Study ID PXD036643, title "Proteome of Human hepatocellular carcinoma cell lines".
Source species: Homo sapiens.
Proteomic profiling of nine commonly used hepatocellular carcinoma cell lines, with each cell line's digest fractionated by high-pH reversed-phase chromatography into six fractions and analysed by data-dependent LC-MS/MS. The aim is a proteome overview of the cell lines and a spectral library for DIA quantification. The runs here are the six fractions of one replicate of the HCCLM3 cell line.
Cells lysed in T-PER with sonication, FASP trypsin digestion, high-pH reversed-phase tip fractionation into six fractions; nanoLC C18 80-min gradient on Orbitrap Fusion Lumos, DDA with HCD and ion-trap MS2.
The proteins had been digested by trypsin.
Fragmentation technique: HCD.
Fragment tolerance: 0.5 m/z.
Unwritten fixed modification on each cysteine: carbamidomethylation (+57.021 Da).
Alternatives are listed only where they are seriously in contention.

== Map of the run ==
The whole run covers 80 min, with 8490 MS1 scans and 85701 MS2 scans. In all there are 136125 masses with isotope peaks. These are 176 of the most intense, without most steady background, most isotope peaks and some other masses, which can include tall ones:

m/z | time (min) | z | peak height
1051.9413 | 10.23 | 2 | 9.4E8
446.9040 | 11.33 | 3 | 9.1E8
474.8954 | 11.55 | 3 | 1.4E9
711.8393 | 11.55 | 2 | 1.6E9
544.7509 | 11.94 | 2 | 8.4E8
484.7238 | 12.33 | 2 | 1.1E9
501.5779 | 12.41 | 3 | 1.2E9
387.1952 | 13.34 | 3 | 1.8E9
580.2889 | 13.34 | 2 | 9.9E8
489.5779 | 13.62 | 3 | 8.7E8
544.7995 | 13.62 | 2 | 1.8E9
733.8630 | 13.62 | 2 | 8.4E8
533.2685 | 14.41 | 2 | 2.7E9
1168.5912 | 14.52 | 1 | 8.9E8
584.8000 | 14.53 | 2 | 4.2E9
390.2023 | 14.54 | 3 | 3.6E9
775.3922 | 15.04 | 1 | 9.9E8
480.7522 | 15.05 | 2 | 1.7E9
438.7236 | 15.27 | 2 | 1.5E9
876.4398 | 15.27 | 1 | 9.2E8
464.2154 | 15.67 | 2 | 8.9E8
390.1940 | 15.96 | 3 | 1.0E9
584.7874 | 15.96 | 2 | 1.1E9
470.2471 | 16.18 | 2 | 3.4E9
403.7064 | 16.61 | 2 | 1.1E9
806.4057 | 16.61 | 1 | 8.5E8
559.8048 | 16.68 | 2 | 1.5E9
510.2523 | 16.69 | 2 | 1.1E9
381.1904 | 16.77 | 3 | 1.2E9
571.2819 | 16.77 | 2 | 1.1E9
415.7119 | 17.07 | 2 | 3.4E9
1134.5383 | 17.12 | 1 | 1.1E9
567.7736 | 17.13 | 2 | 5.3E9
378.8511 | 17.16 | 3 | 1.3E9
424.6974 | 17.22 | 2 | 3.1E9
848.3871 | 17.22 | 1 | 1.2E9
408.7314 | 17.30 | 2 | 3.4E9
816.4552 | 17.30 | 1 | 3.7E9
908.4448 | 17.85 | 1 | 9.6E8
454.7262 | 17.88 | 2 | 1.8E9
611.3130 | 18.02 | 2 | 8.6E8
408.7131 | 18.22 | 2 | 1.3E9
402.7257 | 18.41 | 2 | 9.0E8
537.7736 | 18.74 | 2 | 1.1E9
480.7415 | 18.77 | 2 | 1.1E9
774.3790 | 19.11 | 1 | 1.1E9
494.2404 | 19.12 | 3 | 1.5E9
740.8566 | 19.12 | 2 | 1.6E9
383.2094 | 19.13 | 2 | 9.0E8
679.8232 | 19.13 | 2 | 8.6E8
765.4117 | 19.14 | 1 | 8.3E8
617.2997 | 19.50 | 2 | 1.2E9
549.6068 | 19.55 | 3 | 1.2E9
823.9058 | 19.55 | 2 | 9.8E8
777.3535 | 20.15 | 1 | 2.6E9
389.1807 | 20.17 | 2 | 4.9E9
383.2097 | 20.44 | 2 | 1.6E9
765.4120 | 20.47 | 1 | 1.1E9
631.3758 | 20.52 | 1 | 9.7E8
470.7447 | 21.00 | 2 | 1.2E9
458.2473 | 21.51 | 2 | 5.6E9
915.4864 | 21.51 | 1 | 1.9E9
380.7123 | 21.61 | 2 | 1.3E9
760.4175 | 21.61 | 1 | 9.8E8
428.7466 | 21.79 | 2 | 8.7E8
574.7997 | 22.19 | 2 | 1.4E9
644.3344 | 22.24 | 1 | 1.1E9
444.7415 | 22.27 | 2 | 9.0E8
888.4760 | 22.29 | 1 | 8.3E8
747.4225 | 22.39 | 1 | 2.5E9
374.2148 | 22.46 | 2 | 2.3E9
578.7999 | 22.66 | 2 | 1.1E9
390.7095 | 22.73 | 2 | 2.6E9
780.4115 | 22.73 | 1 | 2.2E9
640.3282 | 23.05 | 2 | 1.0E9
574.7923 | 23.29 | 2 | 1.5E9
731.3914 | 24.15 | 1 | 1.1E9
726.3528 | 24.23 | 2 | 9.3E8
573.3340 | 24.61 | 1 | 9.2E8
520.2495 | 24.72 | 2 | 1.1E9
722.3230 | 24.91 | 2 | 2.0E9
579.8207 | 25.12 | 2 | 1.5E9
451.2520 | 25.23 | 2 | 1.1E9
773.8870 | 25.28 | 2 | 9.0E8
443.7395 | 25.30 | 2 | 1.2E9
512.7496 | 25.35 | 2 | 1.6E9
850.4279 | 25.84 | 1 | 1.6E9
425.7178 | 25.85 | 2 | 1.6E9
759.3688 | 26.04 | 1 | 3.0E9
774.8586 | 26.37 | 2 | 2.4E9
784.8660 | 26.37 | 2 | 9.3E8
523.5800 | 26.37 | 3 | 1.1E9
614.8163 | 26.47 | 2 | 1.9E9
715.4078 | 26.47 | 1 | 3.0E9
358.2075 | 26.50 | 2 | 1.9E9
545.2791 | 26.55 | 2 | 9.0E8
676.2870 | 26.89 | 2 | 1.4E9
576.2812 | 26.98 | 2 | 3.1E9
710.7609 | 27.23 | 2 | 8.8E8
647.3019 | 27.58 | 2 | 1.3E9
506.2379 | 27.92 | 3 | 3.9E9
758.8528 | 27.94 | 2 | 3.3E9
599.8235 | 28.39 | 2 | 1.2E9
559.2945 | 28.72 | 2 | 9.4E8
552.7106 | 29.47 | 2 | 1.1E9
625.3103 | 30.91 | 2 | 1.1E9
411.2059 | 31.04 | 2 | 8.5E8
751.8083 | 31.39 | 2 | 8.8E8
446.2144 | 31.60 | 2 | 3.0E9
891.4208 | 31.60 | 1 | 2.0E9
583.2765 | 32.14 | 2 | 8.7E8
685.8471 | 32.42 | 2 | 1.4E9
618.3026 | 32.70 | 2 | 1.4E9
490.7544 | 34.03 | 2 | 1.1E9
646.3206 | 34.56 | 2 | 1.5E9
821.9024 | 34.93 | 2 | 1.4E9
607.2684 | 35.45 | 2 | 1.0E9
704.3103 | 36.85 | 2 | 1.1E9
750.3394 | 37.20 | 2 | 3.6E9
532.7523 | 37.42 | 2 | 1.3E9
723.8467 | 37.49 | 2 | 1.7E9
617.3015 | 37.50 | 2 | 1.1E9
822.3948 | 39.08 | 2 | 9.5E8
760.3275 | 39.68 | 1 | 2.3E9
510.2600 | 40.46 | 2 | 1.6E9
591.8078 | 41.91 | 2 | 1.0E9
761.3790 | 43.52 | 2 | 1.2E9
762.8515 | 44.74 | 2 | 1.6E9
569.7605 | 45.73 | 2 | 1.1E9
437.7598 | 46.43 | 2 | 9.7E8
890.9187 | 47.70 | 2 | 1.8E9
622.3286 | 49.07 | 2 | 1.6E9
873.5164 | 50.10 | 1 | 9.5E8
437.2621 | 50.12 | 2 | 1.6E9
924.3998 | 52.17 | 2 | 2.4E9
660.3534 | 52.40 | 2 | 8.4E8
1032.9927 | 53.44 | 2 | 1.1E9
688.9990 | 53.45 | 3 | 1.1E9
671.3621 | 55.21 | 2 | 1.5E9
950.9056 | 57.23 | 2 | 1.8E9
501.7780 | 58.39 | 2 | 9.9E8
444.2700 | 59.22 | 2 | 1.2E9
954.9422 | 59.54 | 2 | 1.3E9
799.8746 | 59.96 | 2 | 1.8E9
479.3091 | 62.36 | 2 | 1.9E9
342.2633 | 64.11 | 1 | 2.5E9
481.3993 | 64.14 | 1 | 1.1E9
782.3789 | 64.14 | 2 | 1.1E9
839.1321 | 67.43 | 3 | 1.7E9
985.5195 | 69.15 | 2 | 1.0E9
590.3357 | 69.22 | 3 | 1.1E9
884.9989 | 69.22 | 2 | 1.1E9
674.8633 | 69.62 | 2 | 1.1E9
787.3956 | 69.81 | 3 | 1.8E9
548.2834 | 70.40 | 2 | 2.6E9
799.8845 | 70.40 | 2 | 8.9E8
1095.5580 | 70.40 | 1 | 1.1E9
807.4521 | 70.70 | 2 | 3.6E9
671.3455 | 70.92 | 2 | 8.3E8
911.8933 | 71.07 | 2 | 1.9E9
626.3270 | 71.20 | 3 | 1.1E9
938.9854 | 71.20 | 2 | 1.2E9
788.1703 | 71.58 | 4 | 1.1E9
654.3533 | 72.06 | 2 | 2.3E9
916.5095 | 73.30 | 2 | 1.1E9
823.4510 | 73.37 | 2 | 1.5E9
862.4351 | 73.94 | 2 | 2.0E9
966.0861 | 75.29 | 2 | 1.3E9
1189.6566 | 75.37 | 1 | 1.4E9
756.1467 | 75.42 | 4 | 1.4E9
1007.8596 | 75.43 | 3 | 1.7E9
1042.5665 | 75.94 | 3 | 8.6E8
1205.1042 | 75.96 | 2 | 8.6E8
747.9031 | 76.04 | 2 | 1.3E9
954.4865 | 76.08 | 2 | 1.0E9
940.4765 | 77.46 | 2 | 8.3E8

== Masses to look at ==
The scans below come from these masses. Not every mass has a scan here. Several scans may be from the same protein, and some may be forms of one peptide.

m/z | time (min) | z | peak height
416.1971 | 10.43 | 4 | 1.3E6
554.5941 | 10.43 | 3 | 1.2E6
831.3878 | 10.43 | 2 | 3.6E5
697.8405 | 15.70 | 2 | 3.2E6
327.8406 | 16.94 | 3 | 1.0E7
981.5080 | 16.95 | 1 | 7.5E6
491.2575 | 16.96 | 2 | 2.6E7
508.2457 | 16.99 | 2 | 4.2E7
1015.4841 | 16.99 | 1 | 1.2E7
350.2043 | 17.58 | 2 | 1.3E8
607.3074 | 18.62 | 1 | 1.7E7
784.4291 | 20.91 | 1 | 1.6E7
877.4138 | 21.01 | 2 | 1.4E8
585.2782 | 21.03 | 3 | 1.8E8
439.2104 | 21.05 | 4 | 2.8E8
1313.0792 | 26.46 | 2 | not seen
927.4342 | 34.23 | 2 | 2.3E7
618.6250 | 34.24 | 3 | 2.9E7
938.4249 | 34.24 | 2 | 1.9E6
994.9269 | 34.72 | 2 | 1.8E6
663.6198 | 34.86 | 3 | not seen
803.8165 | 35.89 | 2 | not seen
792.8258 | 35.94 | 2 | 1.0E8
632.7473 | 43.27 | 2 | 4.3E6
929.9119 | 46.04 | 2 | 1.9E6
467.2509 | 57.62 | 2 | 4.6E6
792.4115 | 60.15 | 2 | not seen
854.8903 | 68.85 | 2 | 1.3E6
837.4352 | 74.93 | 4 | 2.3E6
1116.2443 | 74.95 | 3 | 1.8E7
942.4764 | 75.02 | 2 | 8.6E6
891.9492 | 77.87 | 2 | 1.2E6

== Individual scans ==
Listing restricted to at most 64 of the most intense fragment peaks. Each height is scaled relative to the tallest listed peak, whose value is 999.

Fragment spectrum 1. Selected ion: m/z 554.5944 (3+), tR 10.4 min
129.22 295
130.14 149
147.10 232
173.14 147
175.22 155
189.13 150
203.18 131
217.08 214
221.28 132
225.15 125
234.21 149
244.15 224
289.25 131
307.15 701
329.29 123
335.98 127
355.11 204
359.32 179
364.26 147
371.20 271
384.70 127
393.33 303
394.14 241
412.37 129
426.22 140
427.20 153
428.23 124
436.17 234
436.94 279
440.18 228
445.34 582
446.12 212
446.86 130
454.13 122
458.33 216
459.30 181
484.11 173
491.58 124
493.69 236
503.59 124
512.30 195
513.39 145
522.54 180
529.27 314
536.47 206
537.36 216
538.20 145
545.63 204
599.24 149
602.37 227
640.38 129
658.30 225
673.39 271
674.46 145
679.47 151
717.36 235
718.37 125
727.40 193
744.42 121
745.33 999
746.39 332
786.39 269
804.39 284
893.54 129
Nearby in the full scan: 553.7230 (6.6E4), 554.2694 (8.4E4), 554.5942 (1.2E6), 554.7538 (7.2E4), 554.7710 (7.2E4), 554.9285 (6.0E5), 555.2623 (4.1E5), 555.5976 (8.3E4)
What it could be:
- SRKDDDSLSEASHSK (very high)
Fragment annotation:
m/z 147.10: y1+
m/z 217.08: y2-NH3+
m/z 234.21: y2+
m/z 244.15: b2+
m/z 359.32: b6++
m/z 371.20: y3+
m/z 440.18: y4-H2O+
m/z 458.33: y4+
m/z 512.30: y5-NH3+
m/z 529.27: y5+
m/z 602.37: b5+
m/z 658.30: y6+
m/z 717.36: b6+
m/z 718.37: b6+ 13C
m/z 745.33: y7+
m/z 746.39: y7+ 13C
m/z 804.39: b7+

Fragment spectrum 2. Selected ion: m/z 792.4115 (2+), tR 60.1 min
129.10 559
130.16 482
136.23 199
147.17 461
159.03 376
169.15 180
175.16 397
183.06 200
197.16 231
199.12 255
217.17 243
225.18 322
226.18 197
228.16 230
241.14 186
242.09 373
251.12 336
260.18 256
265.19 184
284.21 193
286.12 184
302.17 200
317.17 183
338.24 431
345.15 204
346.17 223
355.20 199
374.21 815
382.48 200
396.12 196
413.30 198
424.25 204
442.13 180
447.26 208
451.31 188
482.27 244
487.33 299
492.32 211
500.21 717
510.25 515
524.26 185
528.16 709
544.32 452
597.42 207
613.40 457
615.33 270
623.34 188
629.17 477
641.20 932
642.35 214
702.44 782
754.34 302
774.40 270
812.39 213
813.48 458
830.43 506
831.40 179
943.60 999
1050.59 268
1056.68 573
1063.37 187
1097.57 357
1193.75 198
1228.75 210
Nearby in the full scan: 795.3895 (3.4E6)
What it could be:
- DGMSHLIQSAGLGGLK (very high)
Fragment annotation:
m/z 129.10: y1-H2O+
m/z 147.17: y1+
m/z 242.09: y2-H2O+
m/z 260.18: y2+
m/z 286.12: b3-H2O+
m/z 317.17: y3+
m/z 374.21: y4+
m/z 487.33: y5+
m/z 500.21: a5+
m/z 510.25: b5-H2O+
m/z 528.16: b5+
m/z 544.32: y6+
m/z 597.42: y12++ or y7-H2O+
m/z 615.33: y7+
m/z 623.34: b6-H2O+
m/z 641.20: b6+
m/z 642.35: b6+ 13C
m/z 702.44: y8+
m/z 754.34: b7+
m/z 830.43: y9+
m/z 831.40: y9+ 13C
m/z 943.60: y10+
m/z 1056.68: y11+
m/z 1097.57: b11+
m/z 1193.75: y12+

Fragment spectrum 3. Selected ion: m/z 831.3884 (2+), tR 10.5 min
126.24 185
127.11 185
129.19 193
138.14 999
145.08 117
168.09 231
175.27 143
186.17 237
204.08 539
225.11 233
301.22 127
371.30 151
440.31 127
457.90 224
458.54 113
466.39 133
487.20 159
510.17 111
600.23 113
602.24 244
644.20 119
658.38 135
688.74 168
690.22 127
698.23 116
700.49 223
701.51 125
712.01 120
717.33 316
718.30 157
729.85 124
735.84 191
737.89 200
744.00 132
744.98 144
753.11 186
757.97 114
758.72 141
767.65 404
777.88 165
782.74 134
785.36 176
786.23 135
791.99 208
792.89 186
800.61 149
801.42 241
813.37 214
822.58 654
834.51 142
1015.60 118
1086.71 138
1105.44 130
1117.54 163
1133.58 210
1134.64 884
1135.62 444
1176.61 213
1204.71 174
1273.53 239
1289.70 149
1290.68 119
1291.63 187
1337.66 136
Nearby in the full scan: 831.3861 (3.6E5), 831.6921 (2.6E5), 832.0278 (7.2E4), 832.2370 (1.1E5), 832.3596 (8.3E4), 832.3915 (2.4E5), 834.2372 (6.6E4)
The same neutral mass as scan 1, at another charge and at about the same time. Recurring here: scan 1's b5+, b6+, y3+ and y6+.
What it could be:
- SRKDDDSLSEASHSK (very high)
Fragment annotation:
m/z 129.19: y1-H2O+
m/z 371.30: y3+
m/z 440.31: y4-H2O+
m/z 487.20: b4+
m/z 602.24: b5+
m/z 658.38: y6+
m/z 717.33: b6+
m/z 718.30: b6+ 13C
m/z 822.58: parent-H2O++
m/z 1133.58: b10+
m/z 1204.71: b11+
m/z 1273.53: b12-H2O+ or y12-NH3+
m/z 1291.63: b12+

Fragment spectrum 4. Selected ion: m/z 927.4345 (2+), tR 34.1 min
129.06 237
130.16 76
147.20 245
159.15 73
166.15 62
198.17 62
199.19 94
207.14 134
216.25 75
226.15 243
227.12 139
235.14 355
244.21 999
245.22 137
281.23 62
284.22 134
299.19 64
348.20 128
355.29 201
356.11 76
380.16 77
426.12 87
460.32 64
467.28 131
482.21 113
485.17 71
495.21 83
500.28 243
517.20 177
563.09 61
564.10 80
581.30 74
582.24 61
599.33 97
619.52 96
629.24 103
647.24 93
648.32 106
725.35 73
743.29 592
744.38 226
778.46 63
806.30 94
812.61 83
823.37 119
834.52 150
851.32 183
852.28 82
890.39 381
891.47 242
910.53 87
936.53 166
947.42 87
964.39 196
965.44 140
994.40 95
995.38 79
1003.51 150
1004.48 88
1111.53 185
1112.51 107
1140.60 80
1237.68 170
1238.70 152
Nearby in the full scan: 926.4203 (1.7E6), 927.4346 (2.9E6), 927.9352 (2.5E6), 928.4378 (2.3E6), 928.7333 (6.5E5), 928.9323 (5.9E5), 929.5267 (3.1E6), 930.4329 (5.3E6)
What it could be:
- GEGGTTNPHIFPEGSEPK (very high)
Fragment annotation:
m/z 129.06: y1-H2O+
m/z 147.20: y1+
m/z 159.15: a2+
m/z 216.25: a3+
m/z 226.15: b3-H2O+ or y2-H2O+
m/z 244.21: y2+
m/z 355.29: y3-H2O+
m/z 460.32: y4+
m/z 485.17: b6-H2O+
m/z 500.28: y5-NH3+
m/z 517.20: y5+
m/z 599.33: b7-H2O+
m/z 619.52: y11++
m/z 629.24: y6-NH3+
m/z 725.35: y7-H2O+
m/z 743.29: y7+
m/z 744.38: y7+ 13C
m/z 823.37: a9+
m/z 834.52: y16++ or b9-NH3+
m/z 851.32: b9+
m/z 852.28: b9+ 13C
m/z 890.39: y8+
m/z 891.47: y8+ 13C
m/z 947.42: b10-NH3+
m/z 964.39: b10+
m/z 965.44: b10+ 13C
m/z 1003.51: y9+
m/z 1004.48: y9+ 13C
m/z 1111.53: b11+
m/z 1112.51: b11+ 13C
m/z 1140.60: y10+
m/z 1237.68: y11+
m/z 1238.70: y11+ 13C

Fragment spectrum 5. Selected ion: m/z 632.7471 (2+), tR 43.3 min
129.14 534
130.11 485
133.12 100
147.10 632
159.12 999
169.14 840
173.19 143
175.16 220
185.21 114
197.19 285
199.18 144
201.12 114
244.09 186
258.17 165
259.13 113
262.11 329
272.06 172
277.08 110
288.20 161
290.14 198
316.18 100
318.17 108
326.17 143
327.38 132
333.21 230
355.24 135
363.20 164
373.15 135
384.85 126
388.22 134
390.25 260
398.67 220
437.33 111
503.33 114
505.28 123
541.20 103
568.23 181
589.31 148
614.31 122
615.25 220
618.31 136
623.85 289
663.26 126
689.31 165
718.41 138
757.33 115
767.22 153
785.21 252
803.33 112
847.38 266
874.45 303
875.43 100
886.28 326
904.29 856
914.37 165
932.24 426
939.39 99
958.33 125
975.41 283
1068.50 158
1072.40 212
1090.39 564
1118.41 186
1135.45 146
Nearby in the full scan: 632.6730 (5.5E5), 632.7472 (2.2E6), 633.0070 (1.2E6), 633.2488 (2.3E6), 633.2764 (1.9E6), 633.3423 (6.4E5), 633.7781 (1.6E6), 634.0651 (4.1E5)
What it could be: unknown

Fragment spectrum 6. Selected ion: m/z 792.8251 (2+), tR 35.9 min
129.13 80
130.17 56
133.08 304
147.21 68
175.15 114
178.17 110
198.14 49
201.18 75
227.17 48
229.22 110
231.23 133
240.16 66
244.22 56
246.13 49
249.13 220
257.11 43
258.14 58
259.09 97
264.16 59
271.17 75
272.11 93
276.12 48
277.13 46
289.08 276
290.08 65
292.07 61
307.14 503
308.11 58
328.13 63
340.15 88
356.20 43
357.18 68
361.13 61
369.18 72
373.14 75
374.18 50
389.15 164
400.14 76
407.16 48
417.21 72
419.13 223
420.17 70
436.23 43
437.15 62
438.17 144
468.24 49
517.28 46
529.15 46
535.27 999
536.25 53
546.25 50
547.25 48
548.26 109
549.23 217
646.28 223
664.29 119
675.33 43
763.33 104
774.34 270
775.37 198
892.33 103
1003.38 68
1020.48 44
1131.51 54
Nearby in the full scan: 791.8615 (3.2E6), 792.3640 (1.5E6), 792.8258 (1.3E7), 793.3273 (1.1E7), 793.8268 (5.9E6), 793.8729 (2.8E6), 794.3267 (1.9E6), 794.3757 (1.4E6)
What it could be:
- EFCQQEVEPMCK (very high)
Fragment annotation:
m/z 129.13: y1-H2O+
m/z 147.21: y1+
m/z 249.13: a2+
m/z 259.09: b2-H2O+
m/z 277.13: b2+
m/z 289.08: y2-H2O+
m/z 307.14: y2+
m/z 419.13: b3-H2O+
m/z 437.15: b3+
m/z 438.17: y3+
m/z 517.28: y4-H2O+
m/z 535.27: y4+
m/z 536.25: y4+ 13C
m/z 548.26: b4-NH3+
m/z 646.28: y5-H2O+
m/z 664.29: y5+
m/z 675.33: b5-H2O+
m/z 763.33: y6+
m/z 892.33: y7+
m/z 1003.38: y8-NH3+
m/z 1020.48: y8+
m/z 1131.51: y9-NH3+

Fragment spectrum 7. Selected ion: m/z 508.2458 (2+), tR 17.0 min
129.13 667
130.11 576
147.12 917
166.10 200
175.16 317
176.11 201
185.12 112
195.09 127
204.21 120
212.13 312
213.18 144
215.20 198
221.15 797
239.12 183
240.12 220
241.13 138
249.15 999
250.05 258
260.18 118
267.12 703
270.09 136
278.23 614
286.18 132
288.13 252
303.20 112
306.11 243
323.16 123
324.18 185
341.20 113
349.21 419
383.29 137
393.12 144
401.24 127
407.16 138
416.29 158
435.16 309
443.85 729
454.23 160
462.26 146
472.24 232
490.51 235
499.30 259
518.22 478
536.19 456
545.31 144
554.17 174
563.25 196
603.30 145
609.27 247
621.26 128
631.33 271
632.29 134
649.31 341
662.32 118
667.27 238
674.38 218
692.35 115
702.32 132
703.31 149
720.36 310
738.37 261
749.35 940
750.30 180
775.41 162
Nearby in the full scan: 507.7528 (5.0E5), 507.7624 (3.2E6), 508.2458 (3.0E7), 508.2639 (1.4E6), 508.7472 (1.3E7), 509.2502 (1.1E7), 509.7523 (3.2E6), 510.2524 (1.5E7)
What it could be:
- EHGETLAMK (very high)
Fragment annotation:
m/z 129.13: y1-H2O+
m/z 147.12: y1+
m/z 239.12: a2+
m/z 249.15: b2-H2O+
m/z 260.18: y2-H2O+
m/z 267.12: b2+
m/z 278.23: y2+
m/z 306.11: b3-H2O+
m/z 324.18: b3+
m/z 349.21: y3+
m/z 435.16: b4-H2O+ or b8++
m/z 443.85: y8++
m/z 462.26: y4+
m/z 499.30: parent-H2O++
m/z 536.19: b5-H2O+
m/z 545.31: y5-H2O+
m/z 554.17: b5+
m/z 563.25: y5+
m/z 649.31: b6-H2O+
m/z 667.27: b6+
m/z 674.38: y6-H2O+
m/z 692.35: y6+
m/z 720.36: b7-H2O+
m/z 738.37: b7+
m/z 749.35: y7+
m/z 750.30: y7+ 13C

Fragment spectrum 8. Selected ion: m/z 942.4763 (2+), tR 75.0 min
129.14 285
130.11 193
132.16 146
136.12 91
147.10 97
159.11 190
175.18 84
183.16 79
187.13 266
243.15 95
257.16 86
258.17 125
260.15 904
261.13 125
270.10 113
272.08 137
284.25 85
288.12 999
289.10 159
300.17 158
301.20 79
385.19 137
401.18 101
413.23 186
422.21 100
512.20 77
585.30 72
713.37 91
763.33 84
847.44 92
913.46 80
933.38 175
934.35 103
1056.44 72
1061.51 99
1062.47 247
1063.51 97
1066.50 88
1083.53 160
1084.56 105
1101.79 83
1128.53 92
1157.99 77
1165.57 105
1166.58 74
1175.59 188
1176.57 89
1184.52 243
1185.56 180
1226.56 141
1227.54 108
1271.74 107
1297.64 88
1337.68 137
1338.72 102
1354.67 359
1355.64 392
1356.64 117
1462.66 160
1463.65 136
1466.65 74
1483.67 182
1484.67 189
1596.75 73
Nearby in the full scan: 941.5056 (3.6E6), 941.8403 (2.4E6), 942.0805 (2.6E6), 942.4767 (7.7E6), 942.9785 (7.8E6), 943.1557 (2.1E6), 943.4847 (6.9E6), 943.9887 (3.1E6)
What it could be:
- TWIEGLTGLSIGPDFQK plus a sodium ion in place of a proton (+21.982 Da), site not determined (high)
Fragment annotation:
m/z 129.14: y1-H2O+
m/z 147.10: y1+
m/z 159.11: imm(W)
m/z 257.16: y2-H2O+
m/z 258.17: y2-NH3+
m/z 260.15: a2+
m/z 270.10: b2-H2O+
m/z 288.12: b2+
m/z 401.18: b3+
m/z 422.21: y3+
m/z 512.20: b4-H2O+
m/z 713.37: y6+
m/z 913.46: y8+
m/z 933.38: parent-H2O++
m/z 1066.50: y10-NH3+
m/z 1083.53: y10+
m/z 1084.56: y10+ 13C
m/z 1184.52: y11+
m/z 1185.56: y11+ 13C
m/z 1297.64: y12+
m/z 1337.68: y13-NH3+
m/z 1338.72: y13-NH3+ 13C
m/z 1354.67: y13+
m/z 1462.66: b14+
m/z 1463.65: b14+ 13C
m/z 1466.65: y14-NH3+
m/z 1483.67: y14+
m/z 1484.67: y14+ 13C
m/z 1596.75: y15+

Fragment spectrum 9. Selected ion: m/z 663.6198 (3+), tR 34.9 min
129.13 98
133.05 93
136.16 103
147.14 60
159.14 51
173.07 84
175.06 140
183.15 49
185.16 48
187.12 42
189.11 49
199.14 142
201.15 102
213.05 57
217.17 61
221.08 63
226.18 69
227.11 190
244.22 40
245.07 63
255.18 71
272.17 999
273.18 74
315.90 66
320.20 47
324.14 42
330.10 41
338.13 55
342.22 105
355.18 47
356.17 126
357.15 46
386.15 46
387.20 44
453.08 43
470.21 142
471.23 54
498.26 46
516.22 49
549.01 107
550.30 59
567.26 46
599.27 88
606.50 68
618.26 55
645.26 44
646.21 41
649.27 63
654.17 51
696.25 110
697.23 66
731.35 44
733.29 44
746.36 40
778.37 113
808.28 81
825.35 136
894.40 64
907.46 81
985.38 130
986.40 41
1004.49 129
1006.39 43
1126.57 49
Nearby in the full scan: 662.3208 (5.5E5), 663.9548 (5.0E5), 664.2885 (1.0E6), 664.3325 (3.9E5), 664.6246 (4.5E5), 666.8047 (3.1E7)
What it could be:
- KPEDPEECPEEVYDPR (very high)
Fragment annotation:
m/z 136.16: imm(Y)
m/z 175.06: y1+
m/z 226.18: b2+
m/z 255.18: y2-NH3+
m/z 272.17: y2+
m/z 338.13: b3-NH3+
m/z 355.18: b3+
m/z 470.21: b4+
m/z 471.23: b4+ 13C
m/z 550.30: y4+
m/z 567.26: b5+
m/z 649.27: y5+
m/z 696.25: b6+
m/z 778.37: y6+
m/z 808.28: b7-NH3+
m/z 825.35: b7+
m/z 907.46: y7+
m/z 985.38: b8+
m/z 1004.49: y8+

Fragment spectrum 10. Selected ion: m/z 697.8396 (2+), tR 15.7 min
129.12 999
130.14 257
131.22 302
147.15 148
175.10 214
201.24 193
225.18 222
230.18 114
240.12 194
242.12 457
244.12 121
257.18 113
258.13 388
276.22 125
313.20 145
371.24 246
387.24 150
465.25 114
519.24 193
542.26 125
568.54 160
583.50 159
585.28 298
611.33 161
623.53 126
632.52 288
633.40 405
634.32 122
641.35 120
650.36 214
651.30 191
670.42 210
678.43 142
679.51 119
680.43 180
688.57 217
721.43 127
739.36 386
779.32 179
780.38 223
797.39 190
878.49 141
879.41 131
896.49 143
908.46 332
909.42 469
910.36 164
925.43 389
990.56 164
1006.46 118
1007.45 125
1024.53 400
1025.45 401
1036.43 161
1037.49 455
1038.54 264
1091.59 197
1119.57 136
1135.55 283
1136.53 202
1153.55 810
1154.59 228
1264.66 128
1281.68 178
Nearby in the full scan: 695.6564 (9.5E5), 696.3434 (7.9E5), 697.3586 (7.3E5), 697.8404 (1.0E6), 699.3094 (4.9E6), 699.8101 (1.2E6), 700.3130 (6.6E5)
What it could be:
- IQEVGEPSKEEK with a sodium ion in place of a proton (+21.982 Da) (unlocalised) (high)
Fragment annotation:
m/z 129.12: y1-H2O+
m/z 147.15: y1+
m/z 225.18: b2-NH3+
m/z 242.12: b2+
m/z 258.13: y2-H2O+
m/z 276.22: y2+
m/z 371.24: b3+
m/z 387.24: y3-H2O+
m/z 641.35: y11++
m/z 650.36: a6+
m/z 678.43: b6+
m/z 908.46: y8-NH3+
m/z 925.43: y8+
m/z 990.56: b9+
m/z 1006.46: y9-H2O+
m/z 1007.45: y9-NH3+
m/z 1024.53: y9+
m/z 1091.59: a10+
m/z 1119.57: b10+
m/z 1135.55: y10-H2O+
m/z 1153.55: y10+
m/z 1154.59: y10+ 13C
m/z 1281.68: y11+

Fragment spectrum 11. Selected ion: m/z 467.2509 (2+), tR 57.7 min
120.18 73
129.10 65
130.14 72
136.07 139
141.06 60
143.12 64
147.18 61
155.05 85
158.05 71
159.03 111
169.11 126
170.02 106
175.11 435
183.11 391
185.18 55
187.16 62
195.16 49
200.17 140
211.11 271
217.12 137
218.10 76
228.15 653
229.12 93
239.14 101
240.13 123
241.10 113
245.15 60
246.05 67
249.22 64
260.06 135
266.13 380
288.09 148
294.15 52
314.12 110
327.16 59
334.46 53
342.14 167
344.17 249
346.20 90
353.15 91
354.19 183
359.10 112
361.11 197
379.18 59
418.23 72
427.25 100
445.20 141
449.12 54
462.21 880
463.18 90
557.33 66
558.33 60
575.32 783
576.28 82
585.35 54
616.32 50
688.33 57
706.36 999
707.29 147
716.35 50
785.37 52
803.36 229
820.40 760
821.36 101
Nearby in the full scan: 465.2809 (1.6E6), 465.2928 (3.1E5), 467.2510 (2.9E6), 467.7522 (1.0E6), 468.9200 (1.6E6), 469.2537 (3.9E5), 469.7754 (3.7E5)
What it could be:
- LNMLTWR (very high)
Fragment annotation:
m/z 158.05: y1-NH3+
m/z 159.03: imm(W)
m/z 175.11: y1+
m/z 200.17: a2+
m/z 211.11: b2-NH3+
m/z 228.15: b2+
m/z 288.09: y4++
m/z 342.14: b3-NH3+
m/z 344.17: y2-NH3+
m/z 359.10: b3+
m/z 361.11: y2+
m/z 445.20: y3-NH3+
m/z 462.21: y3+
m/z 463.18: y3+ 13C
m/z 557.33: y4-H2O+
m/z 575.32: y4+
m/z 576.28: y4+ 13C
m/z 688.33: y5-H2O+
m/z 706.36: y5+
m/z 707.29: y5+ 13C
m/z 803.36: y6-NH3+
m/z 820.40: y6+
m/z 821.36: y6+ 13C

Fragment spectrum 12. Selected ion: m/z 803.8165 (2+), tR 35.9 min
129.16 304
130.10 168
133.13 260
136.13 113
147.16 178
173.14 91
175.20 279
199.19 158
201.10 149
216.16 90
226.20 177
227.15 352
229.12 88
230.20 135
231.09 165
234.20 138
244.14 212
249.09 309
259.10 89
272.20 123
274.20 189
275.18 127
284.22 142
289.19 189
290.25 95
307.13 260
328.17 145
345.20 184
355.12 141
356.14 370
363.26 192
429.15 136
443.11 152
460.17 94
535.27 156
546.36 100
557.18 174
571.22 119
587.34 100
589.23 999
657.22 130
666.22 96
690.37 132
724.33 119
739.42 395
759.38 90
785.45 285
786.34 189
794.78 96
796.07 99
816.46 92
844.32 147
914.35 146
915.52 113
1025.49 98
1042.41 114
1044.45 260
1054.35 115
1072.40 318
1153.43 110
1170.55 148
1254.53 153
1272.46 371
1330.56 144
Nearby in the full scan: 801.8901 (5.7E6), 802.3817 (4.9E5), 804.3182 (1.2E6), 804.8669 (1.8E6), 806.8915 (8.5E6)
Compared with scan 6, the neutral mass is about 21.98 Da heavier. Recurring here: scan 6's y1+, y2+ and y4+. Shifted by that mass: that scan's y6+ to 785.45, y7+ to 914.35, y8+ to 1042.41.
What it could be:
- EFCQQEVEPMCK plus a sodium ion in place of a proton (+21.982 Da), site not determined (high)
Fragment annotation:
m/z 129.16: y1-H2O+
m/z 147.16: y1+
m/z 249.09: a2+
m/z 259.10: b2-H2O+
m/z 289.19: y2-H2O+
m/z 307.13: y2+
m/z 535.27: y4+
m/z 739.42: y11++
m/z 785.45: y6+
m/z 794.78: parent-H2O++
m/z 914.35: y7+
m/z 1025.49: y8-NH3+
m/z 1042.41: y8+
m/z 1054.35: b8-H2O+
m/z 1072.40: b8+
m/z 1153.43: y9-NH3+
m/z 1170.55: y9+
m/z 1330.56: y10+

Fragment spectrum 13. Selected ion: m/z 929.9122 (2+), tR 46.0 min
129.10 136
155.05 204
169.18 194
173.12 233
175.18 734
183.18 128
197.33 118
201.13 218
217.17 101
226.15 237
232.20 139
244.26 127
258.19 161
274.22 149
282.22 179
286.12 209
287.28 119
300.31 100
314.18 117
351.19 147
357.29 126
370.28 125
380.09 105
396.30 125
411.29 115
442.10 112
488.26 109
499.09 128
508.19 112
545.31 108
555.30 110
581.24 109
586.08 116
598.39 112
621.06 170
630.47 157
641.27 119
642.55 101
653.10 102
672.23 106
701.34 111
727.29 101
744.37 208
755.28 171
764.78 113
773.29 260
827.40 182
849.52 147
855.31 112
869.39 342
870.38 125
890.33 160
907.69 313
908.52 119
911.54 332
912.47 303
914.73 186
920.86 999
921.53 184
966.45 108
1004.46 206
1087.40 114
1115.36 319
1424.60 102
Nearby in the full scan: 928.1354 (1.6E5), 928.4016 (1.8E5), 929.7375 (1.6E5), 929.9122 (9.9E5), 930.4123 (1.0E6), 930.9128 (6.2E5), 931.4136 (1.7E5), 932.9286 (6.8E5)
What it could be:
- ATASSSAQEMEQQLAER with a sodium ion in place of a proton (+21.982 Da); the site is not settled (high)
Fragment annotation:
m/z 155.05: b2-H2O+
m/z 173.12: b2+
m/z 175.18: y1+
m/z 226.15: b3-H2O+
m/z 286.12: y2-H2O+
m/z 488.26: y4+
m/z 642.55: y10++
m/z 744.37: y6+
m/z 764.78: y13++
m/z 855.31: b9+
m/z 920.86: parent-H2O++
m/z 1004.46: y8+
m/z 1087.40: a11+
m/z 1115.36: b11+
m/z 1424.60: y12-NH3+

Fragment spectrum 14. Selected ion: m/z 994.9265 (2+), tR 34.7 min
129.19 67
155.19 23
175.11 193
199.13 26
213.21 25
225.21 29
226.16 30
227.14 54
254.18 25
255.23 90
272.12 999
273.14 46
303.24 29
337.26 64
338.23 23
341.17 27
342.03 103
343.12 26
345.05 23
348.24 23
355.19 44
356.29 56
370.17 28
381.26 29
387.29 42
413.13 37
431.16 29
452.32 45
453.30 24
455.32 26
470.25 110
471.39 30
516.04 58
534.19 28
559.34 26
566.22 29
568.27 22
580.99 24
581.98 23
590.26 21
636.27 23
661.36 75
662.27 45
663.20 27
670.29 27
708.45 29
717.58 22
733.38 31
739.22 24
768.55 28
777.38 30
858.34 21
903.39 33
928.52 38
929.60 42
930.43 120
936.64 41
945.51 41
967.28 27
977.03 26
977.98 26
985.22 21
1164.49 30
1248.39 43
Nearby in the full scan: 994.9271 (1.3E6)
Same neutral mass as scan 9, at another charge and at about the same time. Recurring here: that scan's b2+, b3+, b4+, y1+ and y2+.
What it could be:
- KPEDPEECPEEVYDPR (very high)
Fragment annotation:
m/z 175.11: y1+
m/z 226.16: b2+
m/z 254.18: y2-H2O+
m/z 255.23: y2-NH3+
m/z 272.12: y2+
m/z 337.26: b3-H2O+
m/z 355.19: b3+
m/z 370.17: y3-NH3+
m/z 387.29: y3+
m/z 452.32: b4-H2O+
m/z 470.25: b4+
m/z 471.39: b4+ 13C
m/z 1164.49: y9+

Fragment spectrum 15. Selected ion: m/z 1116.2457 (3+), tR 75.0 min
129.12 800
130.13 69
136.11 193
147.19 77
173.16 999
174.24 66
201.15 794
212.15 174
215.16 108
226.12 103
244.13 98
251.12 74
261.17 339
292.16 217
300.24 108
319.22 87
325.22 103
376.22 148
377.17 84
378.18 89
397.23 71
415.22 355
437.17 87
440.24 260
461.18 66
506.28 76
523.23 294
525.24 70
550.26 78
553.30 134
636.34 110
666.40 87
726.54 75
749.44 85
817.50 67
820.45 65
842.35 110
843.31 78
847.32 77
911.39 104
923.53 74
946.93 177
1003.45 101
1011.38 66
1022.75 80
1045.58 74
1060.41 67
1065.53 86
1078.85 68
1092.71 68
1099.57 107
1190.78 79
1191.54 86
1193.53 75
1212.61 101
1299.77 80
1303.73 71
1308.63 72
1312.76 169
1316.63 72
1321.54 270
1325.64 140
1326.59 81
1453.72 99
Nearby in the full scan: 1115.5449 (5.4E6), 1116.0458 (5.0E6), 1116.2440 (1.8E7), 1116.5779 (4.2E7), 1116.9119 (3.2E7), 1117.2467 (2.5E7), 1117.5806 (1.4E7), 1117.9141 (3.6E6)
What it could be:
- SIVDYKPNLDLLEQQHQLIQEALIFDNK + a sodium ion in place of a proton (+21.982 Da) (site open) (high)
Fragment annotation:
m/z 129.12: y1-H2O+
m/z 136.11: imm(Y)
m/z 147.19: y1+
m/z 173.16: a2+
m/z 201.15: b2+
m/z 244.13: y2-NH3+
m/z 261.17: y2+
m/z 300.24: b3+
m/z 376.22: y3+
m/z 397.23: b4-H2O+
m/z 415.22: b4+
m/z 506.28: y4-NH3+
m/z 523.23: y4+
m/z 636.34: y5+
m/z 749.44: y6+
m/z 820.45: y7+
m/z 1092.71: y18-H2O++
m/z 1099.57: y9+
m/z 1212.61: y10+
m/z 1299.77: b22++
m/z 1308.63: y11-NH3+
m/z 1321.54: y22++
m/z 1325.64: y11+
m/z 1326.59: y11+ 13C
m/z 1453.72: y12+

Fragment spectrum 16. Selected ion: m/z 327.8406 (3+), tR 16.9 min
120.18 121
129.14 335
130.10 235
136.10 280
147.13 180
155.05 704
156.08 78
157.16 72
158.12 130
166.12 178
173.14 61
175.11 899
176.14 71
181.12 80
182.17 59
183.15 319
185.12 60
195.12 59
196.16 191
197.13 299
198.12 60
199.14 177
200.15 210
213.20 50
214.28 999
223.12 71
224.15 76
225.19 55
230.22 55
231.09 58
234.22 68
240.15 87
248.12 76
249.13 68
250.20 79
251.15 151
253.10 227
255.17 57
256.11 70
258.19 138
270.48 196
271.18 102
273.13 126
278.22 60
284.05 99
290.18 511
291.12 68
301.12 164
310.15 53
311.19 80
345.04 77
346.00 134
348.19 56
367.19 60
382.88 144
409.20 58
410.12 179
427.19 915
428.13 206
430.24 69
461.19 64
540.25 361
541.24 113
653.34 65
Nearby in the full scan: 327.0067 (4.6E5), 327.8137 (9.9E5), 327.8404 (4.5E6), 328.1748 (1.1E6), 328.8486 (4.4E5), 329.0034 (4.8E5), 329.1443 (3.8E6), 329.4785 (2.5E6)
What it could be:
- EAQLIHDR (very high)
Fragment annotation:
m/z 158.12: y1-NH3+
m/z 173.14: a2+
m/z 175.11: y1+
m/z 183.15: b2-H2O+
m/z 214.28: y3++
m/z 273.13: y2-NH3+
m/z 290.18: y2+
m/z 301.12: a3+
m/z 311.19: b3-H2O+
m/z 409.20: y3-H2O+
m/z 410.12: y3-NH3+
m/z 427.19: y3+
m/z 428.13: y3+ 13C
m/z 540.25: y4+
m/z 541.24: y4+ 13C
m/z 653.34: y5+

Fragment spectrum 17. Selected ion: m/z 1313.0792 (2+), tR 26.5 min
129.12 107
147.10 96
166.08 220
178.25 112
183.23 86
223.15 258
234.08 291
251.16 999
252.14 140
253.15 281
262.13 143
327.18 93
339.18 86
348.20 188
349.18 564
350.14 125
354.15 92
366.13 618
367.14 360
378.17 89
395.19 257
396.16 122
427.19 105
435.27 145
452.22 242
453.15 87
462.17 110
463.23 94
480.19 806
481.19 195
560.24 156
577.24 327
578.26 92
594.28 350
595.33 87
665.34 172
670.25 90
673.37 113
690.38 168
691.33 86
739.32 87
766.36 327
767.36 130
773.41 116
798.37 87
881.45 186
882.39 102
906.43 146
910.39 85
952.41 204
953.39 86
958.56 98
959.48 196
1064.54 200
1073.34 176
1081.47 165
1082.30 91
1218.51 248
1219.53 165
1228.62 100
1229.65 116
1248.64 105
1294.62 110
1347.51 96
What it could be:
- LHDNPLTDENKEHEADTANMSDK via the M+1 peak (very high)
Fragment annotation:
m/z 129.12: y1-H2O+
m/z 147.10: y1+
m/z 223.15: a2+
m/z 251.16: b2+
m/z 262.13: y2+
m/z 348.20: b3-H2O+
m/z 349.18: y3+
m/z 350.14: y3+ 13C
m/z 366.13: b3+
m/z 452.22: a4+
m/z 462.17: b4-H2O+ or y4-H2O+
m/z 480.19: y4+ or b4+
m/z 560.24: b5-NH3+
m/z 577.24: b5+
m/z 578.26: b5+ 13C
m/z 594.28: y5+
m/z 595.33: y5+ 13C
m/z 665.34: y6+
m/z 673.37: b6-NH3+
m/z 690.38: b6+
m/z 691.33: b6+ 13C
m/z 766.36: y7+
m/z 767.36: y7+ 13C
m/z 773.41: b7-H2O+
m/z 881.45: y8+
m/z 882.39: y8+ 13C
m/z 906.43: b8+
m/z 952.41: y9+
m/z 953.39: y9+ 13C
m/z 1081.47: y10+
m/z 1082.30: y10+ 13C
m/z 1218.51: y11+
m/z 1219.53: y11+ 13C
m/z 1347.51: y12+

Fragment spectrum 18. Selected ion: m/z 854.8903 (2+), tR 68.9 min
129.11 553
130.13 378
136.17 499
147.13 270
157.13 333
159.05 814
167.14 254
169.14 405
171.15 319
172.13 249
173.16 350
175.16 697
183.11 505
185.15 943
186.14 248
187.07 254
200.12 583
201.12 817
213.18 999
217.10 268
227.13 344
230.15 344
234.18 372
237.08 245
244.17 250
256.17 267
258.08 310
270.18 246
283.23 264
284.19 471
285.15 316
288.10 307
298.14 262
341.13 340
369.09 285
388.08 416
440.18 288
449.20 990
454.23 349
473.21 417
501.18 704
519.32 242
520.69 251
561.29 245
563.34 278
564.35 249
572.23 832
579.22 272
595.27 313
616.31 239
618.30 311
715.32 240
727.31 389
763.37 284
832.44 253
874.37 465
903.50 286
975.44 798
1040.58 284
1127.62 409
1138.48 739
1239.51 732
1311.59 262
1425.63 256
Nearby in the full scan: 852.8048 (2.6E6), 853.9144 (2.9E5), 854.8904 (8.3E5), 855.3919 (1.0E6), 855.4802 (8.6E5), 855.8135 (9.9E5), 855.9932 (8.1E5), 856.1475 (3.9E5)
What it could be:
- VLAWTYTFYDNCR (very high)
Fragment annotation:
m/z 136.17: imm(Y)
m/z 157.13: y1-H2O+
m/z 159.05: imm(W)
m/z 175.16: y1+
m/z 185.15: a2+
m/z 213.18: b2+
m/z 256.17: a3+
m/z 284.19: b3+
m/z 449.20: y3+
m/z 727.31: y5+
m/z 874.37: y6+
m/z 975.44: y7+
m/z 1127.62: b9-H2O+
m/z 1138.48: y8+
m/z 1239.51: y9+
m/z 1425.63: y10+

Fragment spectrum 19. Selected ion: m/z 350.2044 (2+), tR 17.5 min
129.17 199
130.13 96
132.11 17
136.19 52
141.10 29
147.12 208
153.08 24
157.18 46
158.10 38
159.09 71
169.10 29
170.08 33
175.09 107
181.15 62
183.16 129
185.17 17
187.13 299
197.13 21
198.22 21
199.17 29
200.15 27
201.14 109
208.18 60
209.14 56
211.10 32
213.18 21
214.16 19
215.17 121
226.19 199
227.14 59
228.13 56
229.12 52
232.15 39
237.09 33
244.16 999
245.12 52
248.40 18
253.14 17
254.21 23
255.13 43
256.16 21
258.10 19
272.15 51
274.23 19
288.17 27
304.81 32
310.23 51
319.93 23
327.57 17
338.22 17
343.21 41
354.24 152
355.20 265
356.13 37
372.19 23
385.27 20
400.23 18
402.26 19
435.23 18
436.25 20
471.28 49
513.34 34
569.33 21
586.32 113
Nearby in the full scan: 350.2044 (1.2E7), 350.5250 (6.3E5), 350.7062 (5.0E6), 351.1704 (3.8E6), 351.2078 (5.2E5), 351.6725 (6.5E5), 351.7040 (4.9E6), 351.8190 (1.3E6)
What it could be:
- VSPATPK (moderate)
Fragment annotation:
m/z 129.17: y1-H2O+
m/z 147.12: y1+
m/z 159.09: a2+
m/z 169.10: b2-H2O+
m/z 187.13: b2+
m/z 226.19: y2-H2O+
m/z 244.16: y2+
m/z 355.20: b4+
m/z 356.13: b4+ 13C
m/z 513.34: y5+

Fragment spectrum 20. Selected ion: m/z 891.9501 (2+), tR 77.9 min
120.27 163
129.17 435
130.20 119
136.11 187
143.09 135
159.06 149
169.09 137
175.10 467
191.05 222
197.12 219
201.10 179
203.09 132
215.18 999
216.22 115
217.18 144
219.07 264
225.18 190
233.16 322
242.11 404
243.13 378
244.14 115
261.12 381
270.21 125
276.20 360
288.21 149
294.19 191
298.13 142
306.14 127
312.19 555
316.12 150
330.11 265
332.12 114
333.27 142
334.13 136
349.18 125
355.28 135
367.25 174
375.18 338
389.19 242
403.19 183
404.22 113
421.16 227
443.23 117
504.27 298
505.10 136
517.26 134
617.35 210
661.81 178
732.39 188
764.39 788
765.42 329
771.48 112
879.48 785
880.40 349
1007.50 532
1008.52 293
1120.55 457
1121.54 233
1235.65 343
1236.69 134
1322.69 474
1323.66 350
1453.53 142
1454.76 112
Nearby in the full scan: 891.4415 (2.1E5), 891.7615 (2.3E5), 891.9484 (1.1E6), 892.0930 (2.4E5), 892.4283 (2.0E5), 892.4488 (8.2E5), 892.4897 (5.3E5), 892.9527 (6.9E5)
What it could be:
- EISMSDLKDFLESIR (very high)
Fragment annotation:
m/z 175.10: y1+
m/z 215.18: a2+
m/z 225.18: b2-H2O+
m/z 270.21: y2-H2O+
m/z 288.21: y2+
m/z 312.19: b3-H2O+
m/z 330.11: b3+
m/z 375.18: y3+
m/z 443.23: b4-H2O+
m/z 504.27: y4+
m/z 505.10: y4+ 13C
m/z 617.35: y5+
m/z 661.81: y11++
m/z 764.39: y6+
m/z 765.42: y6+ 13C
m/z 879.48: y7+
m/z 880.40: y7+ 13C
m/z 1007.50: y8+
m/z 1008.52: y8+ 13C
m/z 1120.55: y9+
m/z 1121.54: y9+ 13C
m/z 1235.65: y10+
m/z 1236.69: y10+ 13C
m/z 1322.69: y11+
m/z 1323.66: y11+ 13C

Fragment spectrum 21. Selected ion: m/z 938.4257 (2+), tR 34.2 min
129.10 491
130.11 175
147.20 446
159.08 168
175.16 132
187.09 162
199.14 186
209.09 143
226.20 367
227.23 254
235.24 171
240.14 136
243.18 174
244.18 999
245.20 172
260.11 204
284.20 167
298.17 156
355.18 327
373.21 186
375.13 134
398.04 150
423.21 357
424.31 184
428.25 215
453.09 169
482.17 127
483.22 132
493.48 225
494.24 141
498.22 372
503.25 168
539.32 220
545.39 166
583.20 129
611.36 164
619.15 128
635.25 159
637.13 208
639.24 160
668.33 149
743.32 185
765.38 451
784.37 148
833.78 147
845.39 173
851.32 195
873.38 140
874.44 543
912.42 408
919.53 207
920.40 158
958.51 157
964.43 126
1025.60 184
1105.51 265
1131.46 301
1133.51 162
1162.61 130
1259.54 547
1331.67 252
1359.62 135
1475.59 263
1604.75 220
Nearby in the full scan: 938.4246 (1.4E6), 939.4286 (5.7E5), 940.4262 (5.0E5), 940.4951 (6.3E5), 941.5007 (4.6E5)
Relative to scan 4, the neutral mass is about 21.98 Da heavier. The peaks in common include scan 4's b9+, b10+ and y1+. Shifted by that mass: that scan's y4+ to 482.17, y5+ to 539.32, y7+ to 765.38, y8+ to 912.42, y9+ to 1025.60.
What it could be:
- GEGGTTNPHIFPEGSEPK plus a sodium ion in place of a proton (+21.982 Da), site not determined (high)
Fragment annotation:
m/z 129.10: y1-H2O+
m/z 147.20: y1+
m/z 159.08: a2+
m/z 187.09: b2+
m/z 226.20: y2-H2O+ or b3-H2O+
m/z 244.18: y2+ or b3+
m/z 482.17: y4+
m/z 503.25: b6+
m/z 539.32: y5+
m/z 668.33: y6+
m/z 765.38: y7+
m/z 845.39: y16++
m/z 851.32: b9+
m/z 912.42: y8+
m/z 964.43: b10+
m/z 1025.60: y9+
m/z 1162.61: y10+
m/z 1259.54: y11+
m/z 1604.75: a16+

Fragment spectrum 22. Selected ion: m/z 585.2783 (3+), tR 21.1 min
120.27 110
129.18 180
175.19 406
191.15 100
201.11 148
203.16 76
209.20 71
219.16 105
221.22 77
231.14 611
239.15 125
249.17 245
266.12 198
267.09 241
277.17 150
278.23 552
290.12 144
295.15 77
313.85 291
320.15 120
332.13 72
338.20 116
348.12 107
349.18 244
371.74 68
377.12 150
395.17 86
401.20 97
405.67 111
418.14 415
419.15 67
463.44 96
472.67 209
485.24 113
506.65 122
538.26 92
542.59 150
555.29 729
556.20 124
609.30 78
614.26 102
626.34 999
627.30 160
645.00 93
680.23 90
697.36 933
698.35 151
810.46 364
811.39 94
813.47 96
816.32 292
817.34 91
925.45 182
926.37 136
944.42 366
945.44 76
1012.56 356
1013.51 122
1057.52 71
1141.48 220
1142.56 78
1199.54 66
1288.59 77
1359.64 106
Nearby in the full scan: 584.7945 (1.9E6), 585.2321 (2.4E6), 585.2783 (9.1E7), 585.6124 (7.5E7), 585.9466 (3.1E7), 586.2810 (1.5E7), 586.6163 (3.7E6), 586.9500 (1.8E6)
What it could be:
- KHEAFESDLAAHQDR (very high)
Fragment annotation:
m/z 175.19: y1+
m/z 249.17: b2-NH3+
m/z 266.12: b2+
m/z 277.17: b7+++
m/z 278.23: y4++
m/z 290.12: y2+
m/z 313.85: y5++
m/z 338.20: y9+++
m/z 349.18: y6++
m/z 371.74: b6++
m/z 377.12: b3-H2O+ or b10+++
m/z 395.17: b3+
m/z 401.20: y3-NH3+
m/z 405.67: y7++
m/z 418.14: y3+
m/z 419.15: y3+ 13C
m/z 463.44: y8++
m/z 472.67: b8++
m/z 506.65: y9++
m/z 538.26: y4-NH3+
m/z 542.59: y14+++
m/z 555.29: y4+
m/z 556.20: y4+ 13C
m/z 609.30: y5-NH3+
m/z 626.34: y5+
m/z 627.30: y5+ 13C
m/z 645.00: y11++
m/z 697.36: y6+
m/z 698.35: y6+ 13C
m/z 810.46: y7+
m/z 813.47: y14++
m/z 925.45: y8+
m/z 926.37: y8+ 13C
m/z 944.42: b8+
m/z 945.44: b8+ 13C
m/z 1012.56: y9+
m/z 1013.51: y9+ 13C
m/z 1057.52: b9+
m/z 1141.48: y10+
m/z 1142.56: y10+ 13C
m/z 1199.54: b11+
m/z 1288.59: y11+
m/z 1359.64: y12+

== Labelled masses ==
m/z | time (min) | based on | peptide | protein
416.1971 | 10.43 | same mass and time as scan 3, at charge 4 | SRKDDDSLSEASHSK | ZNF740
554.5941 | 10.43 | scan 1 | SRKDDDSLSEASHSK | ZNF740
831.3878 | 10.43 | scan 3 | SRKDDDSLSEASHSK | ZNF740
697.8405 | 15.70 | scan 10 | IQEVGEPSKEEK, carrying a sodium ion in place of a proton (+21.982 Da) at an undetermined site | SEC62
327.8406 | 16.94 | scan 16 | EAQLIHDR | SLC12A7
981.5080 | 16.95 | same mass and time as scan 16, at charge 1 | EAQLIHDR | SLC12A7
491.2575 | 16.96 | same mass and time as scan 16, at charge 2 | EAQLIHDR | SLC12A7
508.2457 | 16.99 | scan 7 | EHGETLAMK | NAA15 (or a close relative)
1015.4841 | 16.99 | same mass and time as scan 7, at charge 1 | EHGETLAMK | NAA15 (or a close relative)
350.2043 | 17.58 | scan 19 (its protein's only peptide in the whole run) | VSPATPK (uncertain) | FBRS, if the peptide is right (rests on one peptide)
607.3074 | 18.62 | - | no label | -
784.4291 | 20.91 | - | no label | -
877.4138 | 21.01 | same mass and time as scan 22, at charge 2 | KHEAFESDLAAHQDR | ACTN4 (or a close relative)
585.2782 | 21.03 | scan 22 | KHEAFESDLAAHQDR | ACTN4 (or a close relative)
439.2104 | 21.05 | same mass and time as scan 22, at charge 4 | KHEAFESDLAAHQDR | ACTN4 (or a close relative)
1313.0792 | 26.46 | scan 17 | LHDNPLTDENKEHEADTANMSDK via the M+1 peak | NAA15
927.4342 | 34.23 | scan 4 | GEGGTTNPHIFPEGSEPK | OTUB1
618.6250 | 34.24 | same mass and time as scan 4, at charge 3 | GEGGTTNPHIFPEGSEPK | OTUB1
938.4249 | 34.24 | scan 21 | GEGGTTNPHIFPEGSEPK + a sodium ion in place of a proton (+21.982 Da) (site open) | OTUB1
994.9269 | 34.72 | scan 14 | KPEDPEECPEEVYDPR | PSME3IP1
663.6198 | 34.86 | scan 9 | KPEDPEECPEEVYDPR | PSME3IP1
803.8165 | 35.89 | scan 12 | EFCQQEVEPMCK, carrying a sodium ion in place of a proton (+21.982 Da) at an undetermined site | OTUB1
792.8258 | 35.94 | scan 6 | EFCQQEVEPMCK | OTUB1
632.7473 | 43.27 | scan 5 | no label | -
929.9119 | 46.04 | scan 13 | ATASSSAQEMEQQLAER with a sodium ion in place of a proton (+21.982 Da); the site is not settled | COPS7B
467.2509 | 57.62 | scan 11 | LNMLTWR | CD109
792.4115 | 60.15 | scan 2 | DGMSHLIQSAGLGGLK | SLC12A7
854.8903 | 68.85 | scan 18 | VLAWTYTFYDNCR | CYP4F11
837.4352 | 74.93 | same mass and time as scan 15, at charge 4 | SIVDYKPNLDLLEQQHQLIQEALIFDNK and a sodium ion in place of a proton (+21.982 Da), position not fixed by the fragments | ACTN4
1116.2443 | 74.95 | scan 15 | SIVDYKPNLDLLEQQHQLIQEALIFDNK with a sodium ion in place of a proton (+21.982 Da) (unlocalised) | ACTN4
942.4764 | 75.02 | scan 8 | TWIEGLTGLSIGPDFQK, carrying a sodium ion in place of a proton (+21.982 Da) at an undetermined site | CNN2
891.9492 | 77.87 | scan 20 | EISMSDLKDFLESIR | EXOC6

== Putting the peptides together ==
- Scans 2 and 16: 2 peptides of Solute carrier family 12 member 7 (SLC12A7, Q9Y666). These scans cover residues 772-787 and 949-956 of its 1083 residues.
- Scans 4, 6, 12 and 21: 2 peptides of Ubiquitin thioesterase OTUB1 (OTUB1, Q96FW1). These scans cover residues 202-213 and 239-256 of its 271 residues.
- Scans 7 and 17: 2 peptides of N-alpha-acetyltransferase 15, NatA auxiliary subunit (NAA15, Q9BXJ9). These scans cover residues 44-52 and 568-590 of its 866 residues. 1 of the peptides could also come from a close relative.
- Scans 15 and 22: 2 peptides of Alpha-actinin-4 (ACTN4, O43707). These scans cover residues 455-469 and 696-723 of its 911 residues. 1 of the peptides could also come from a close relative.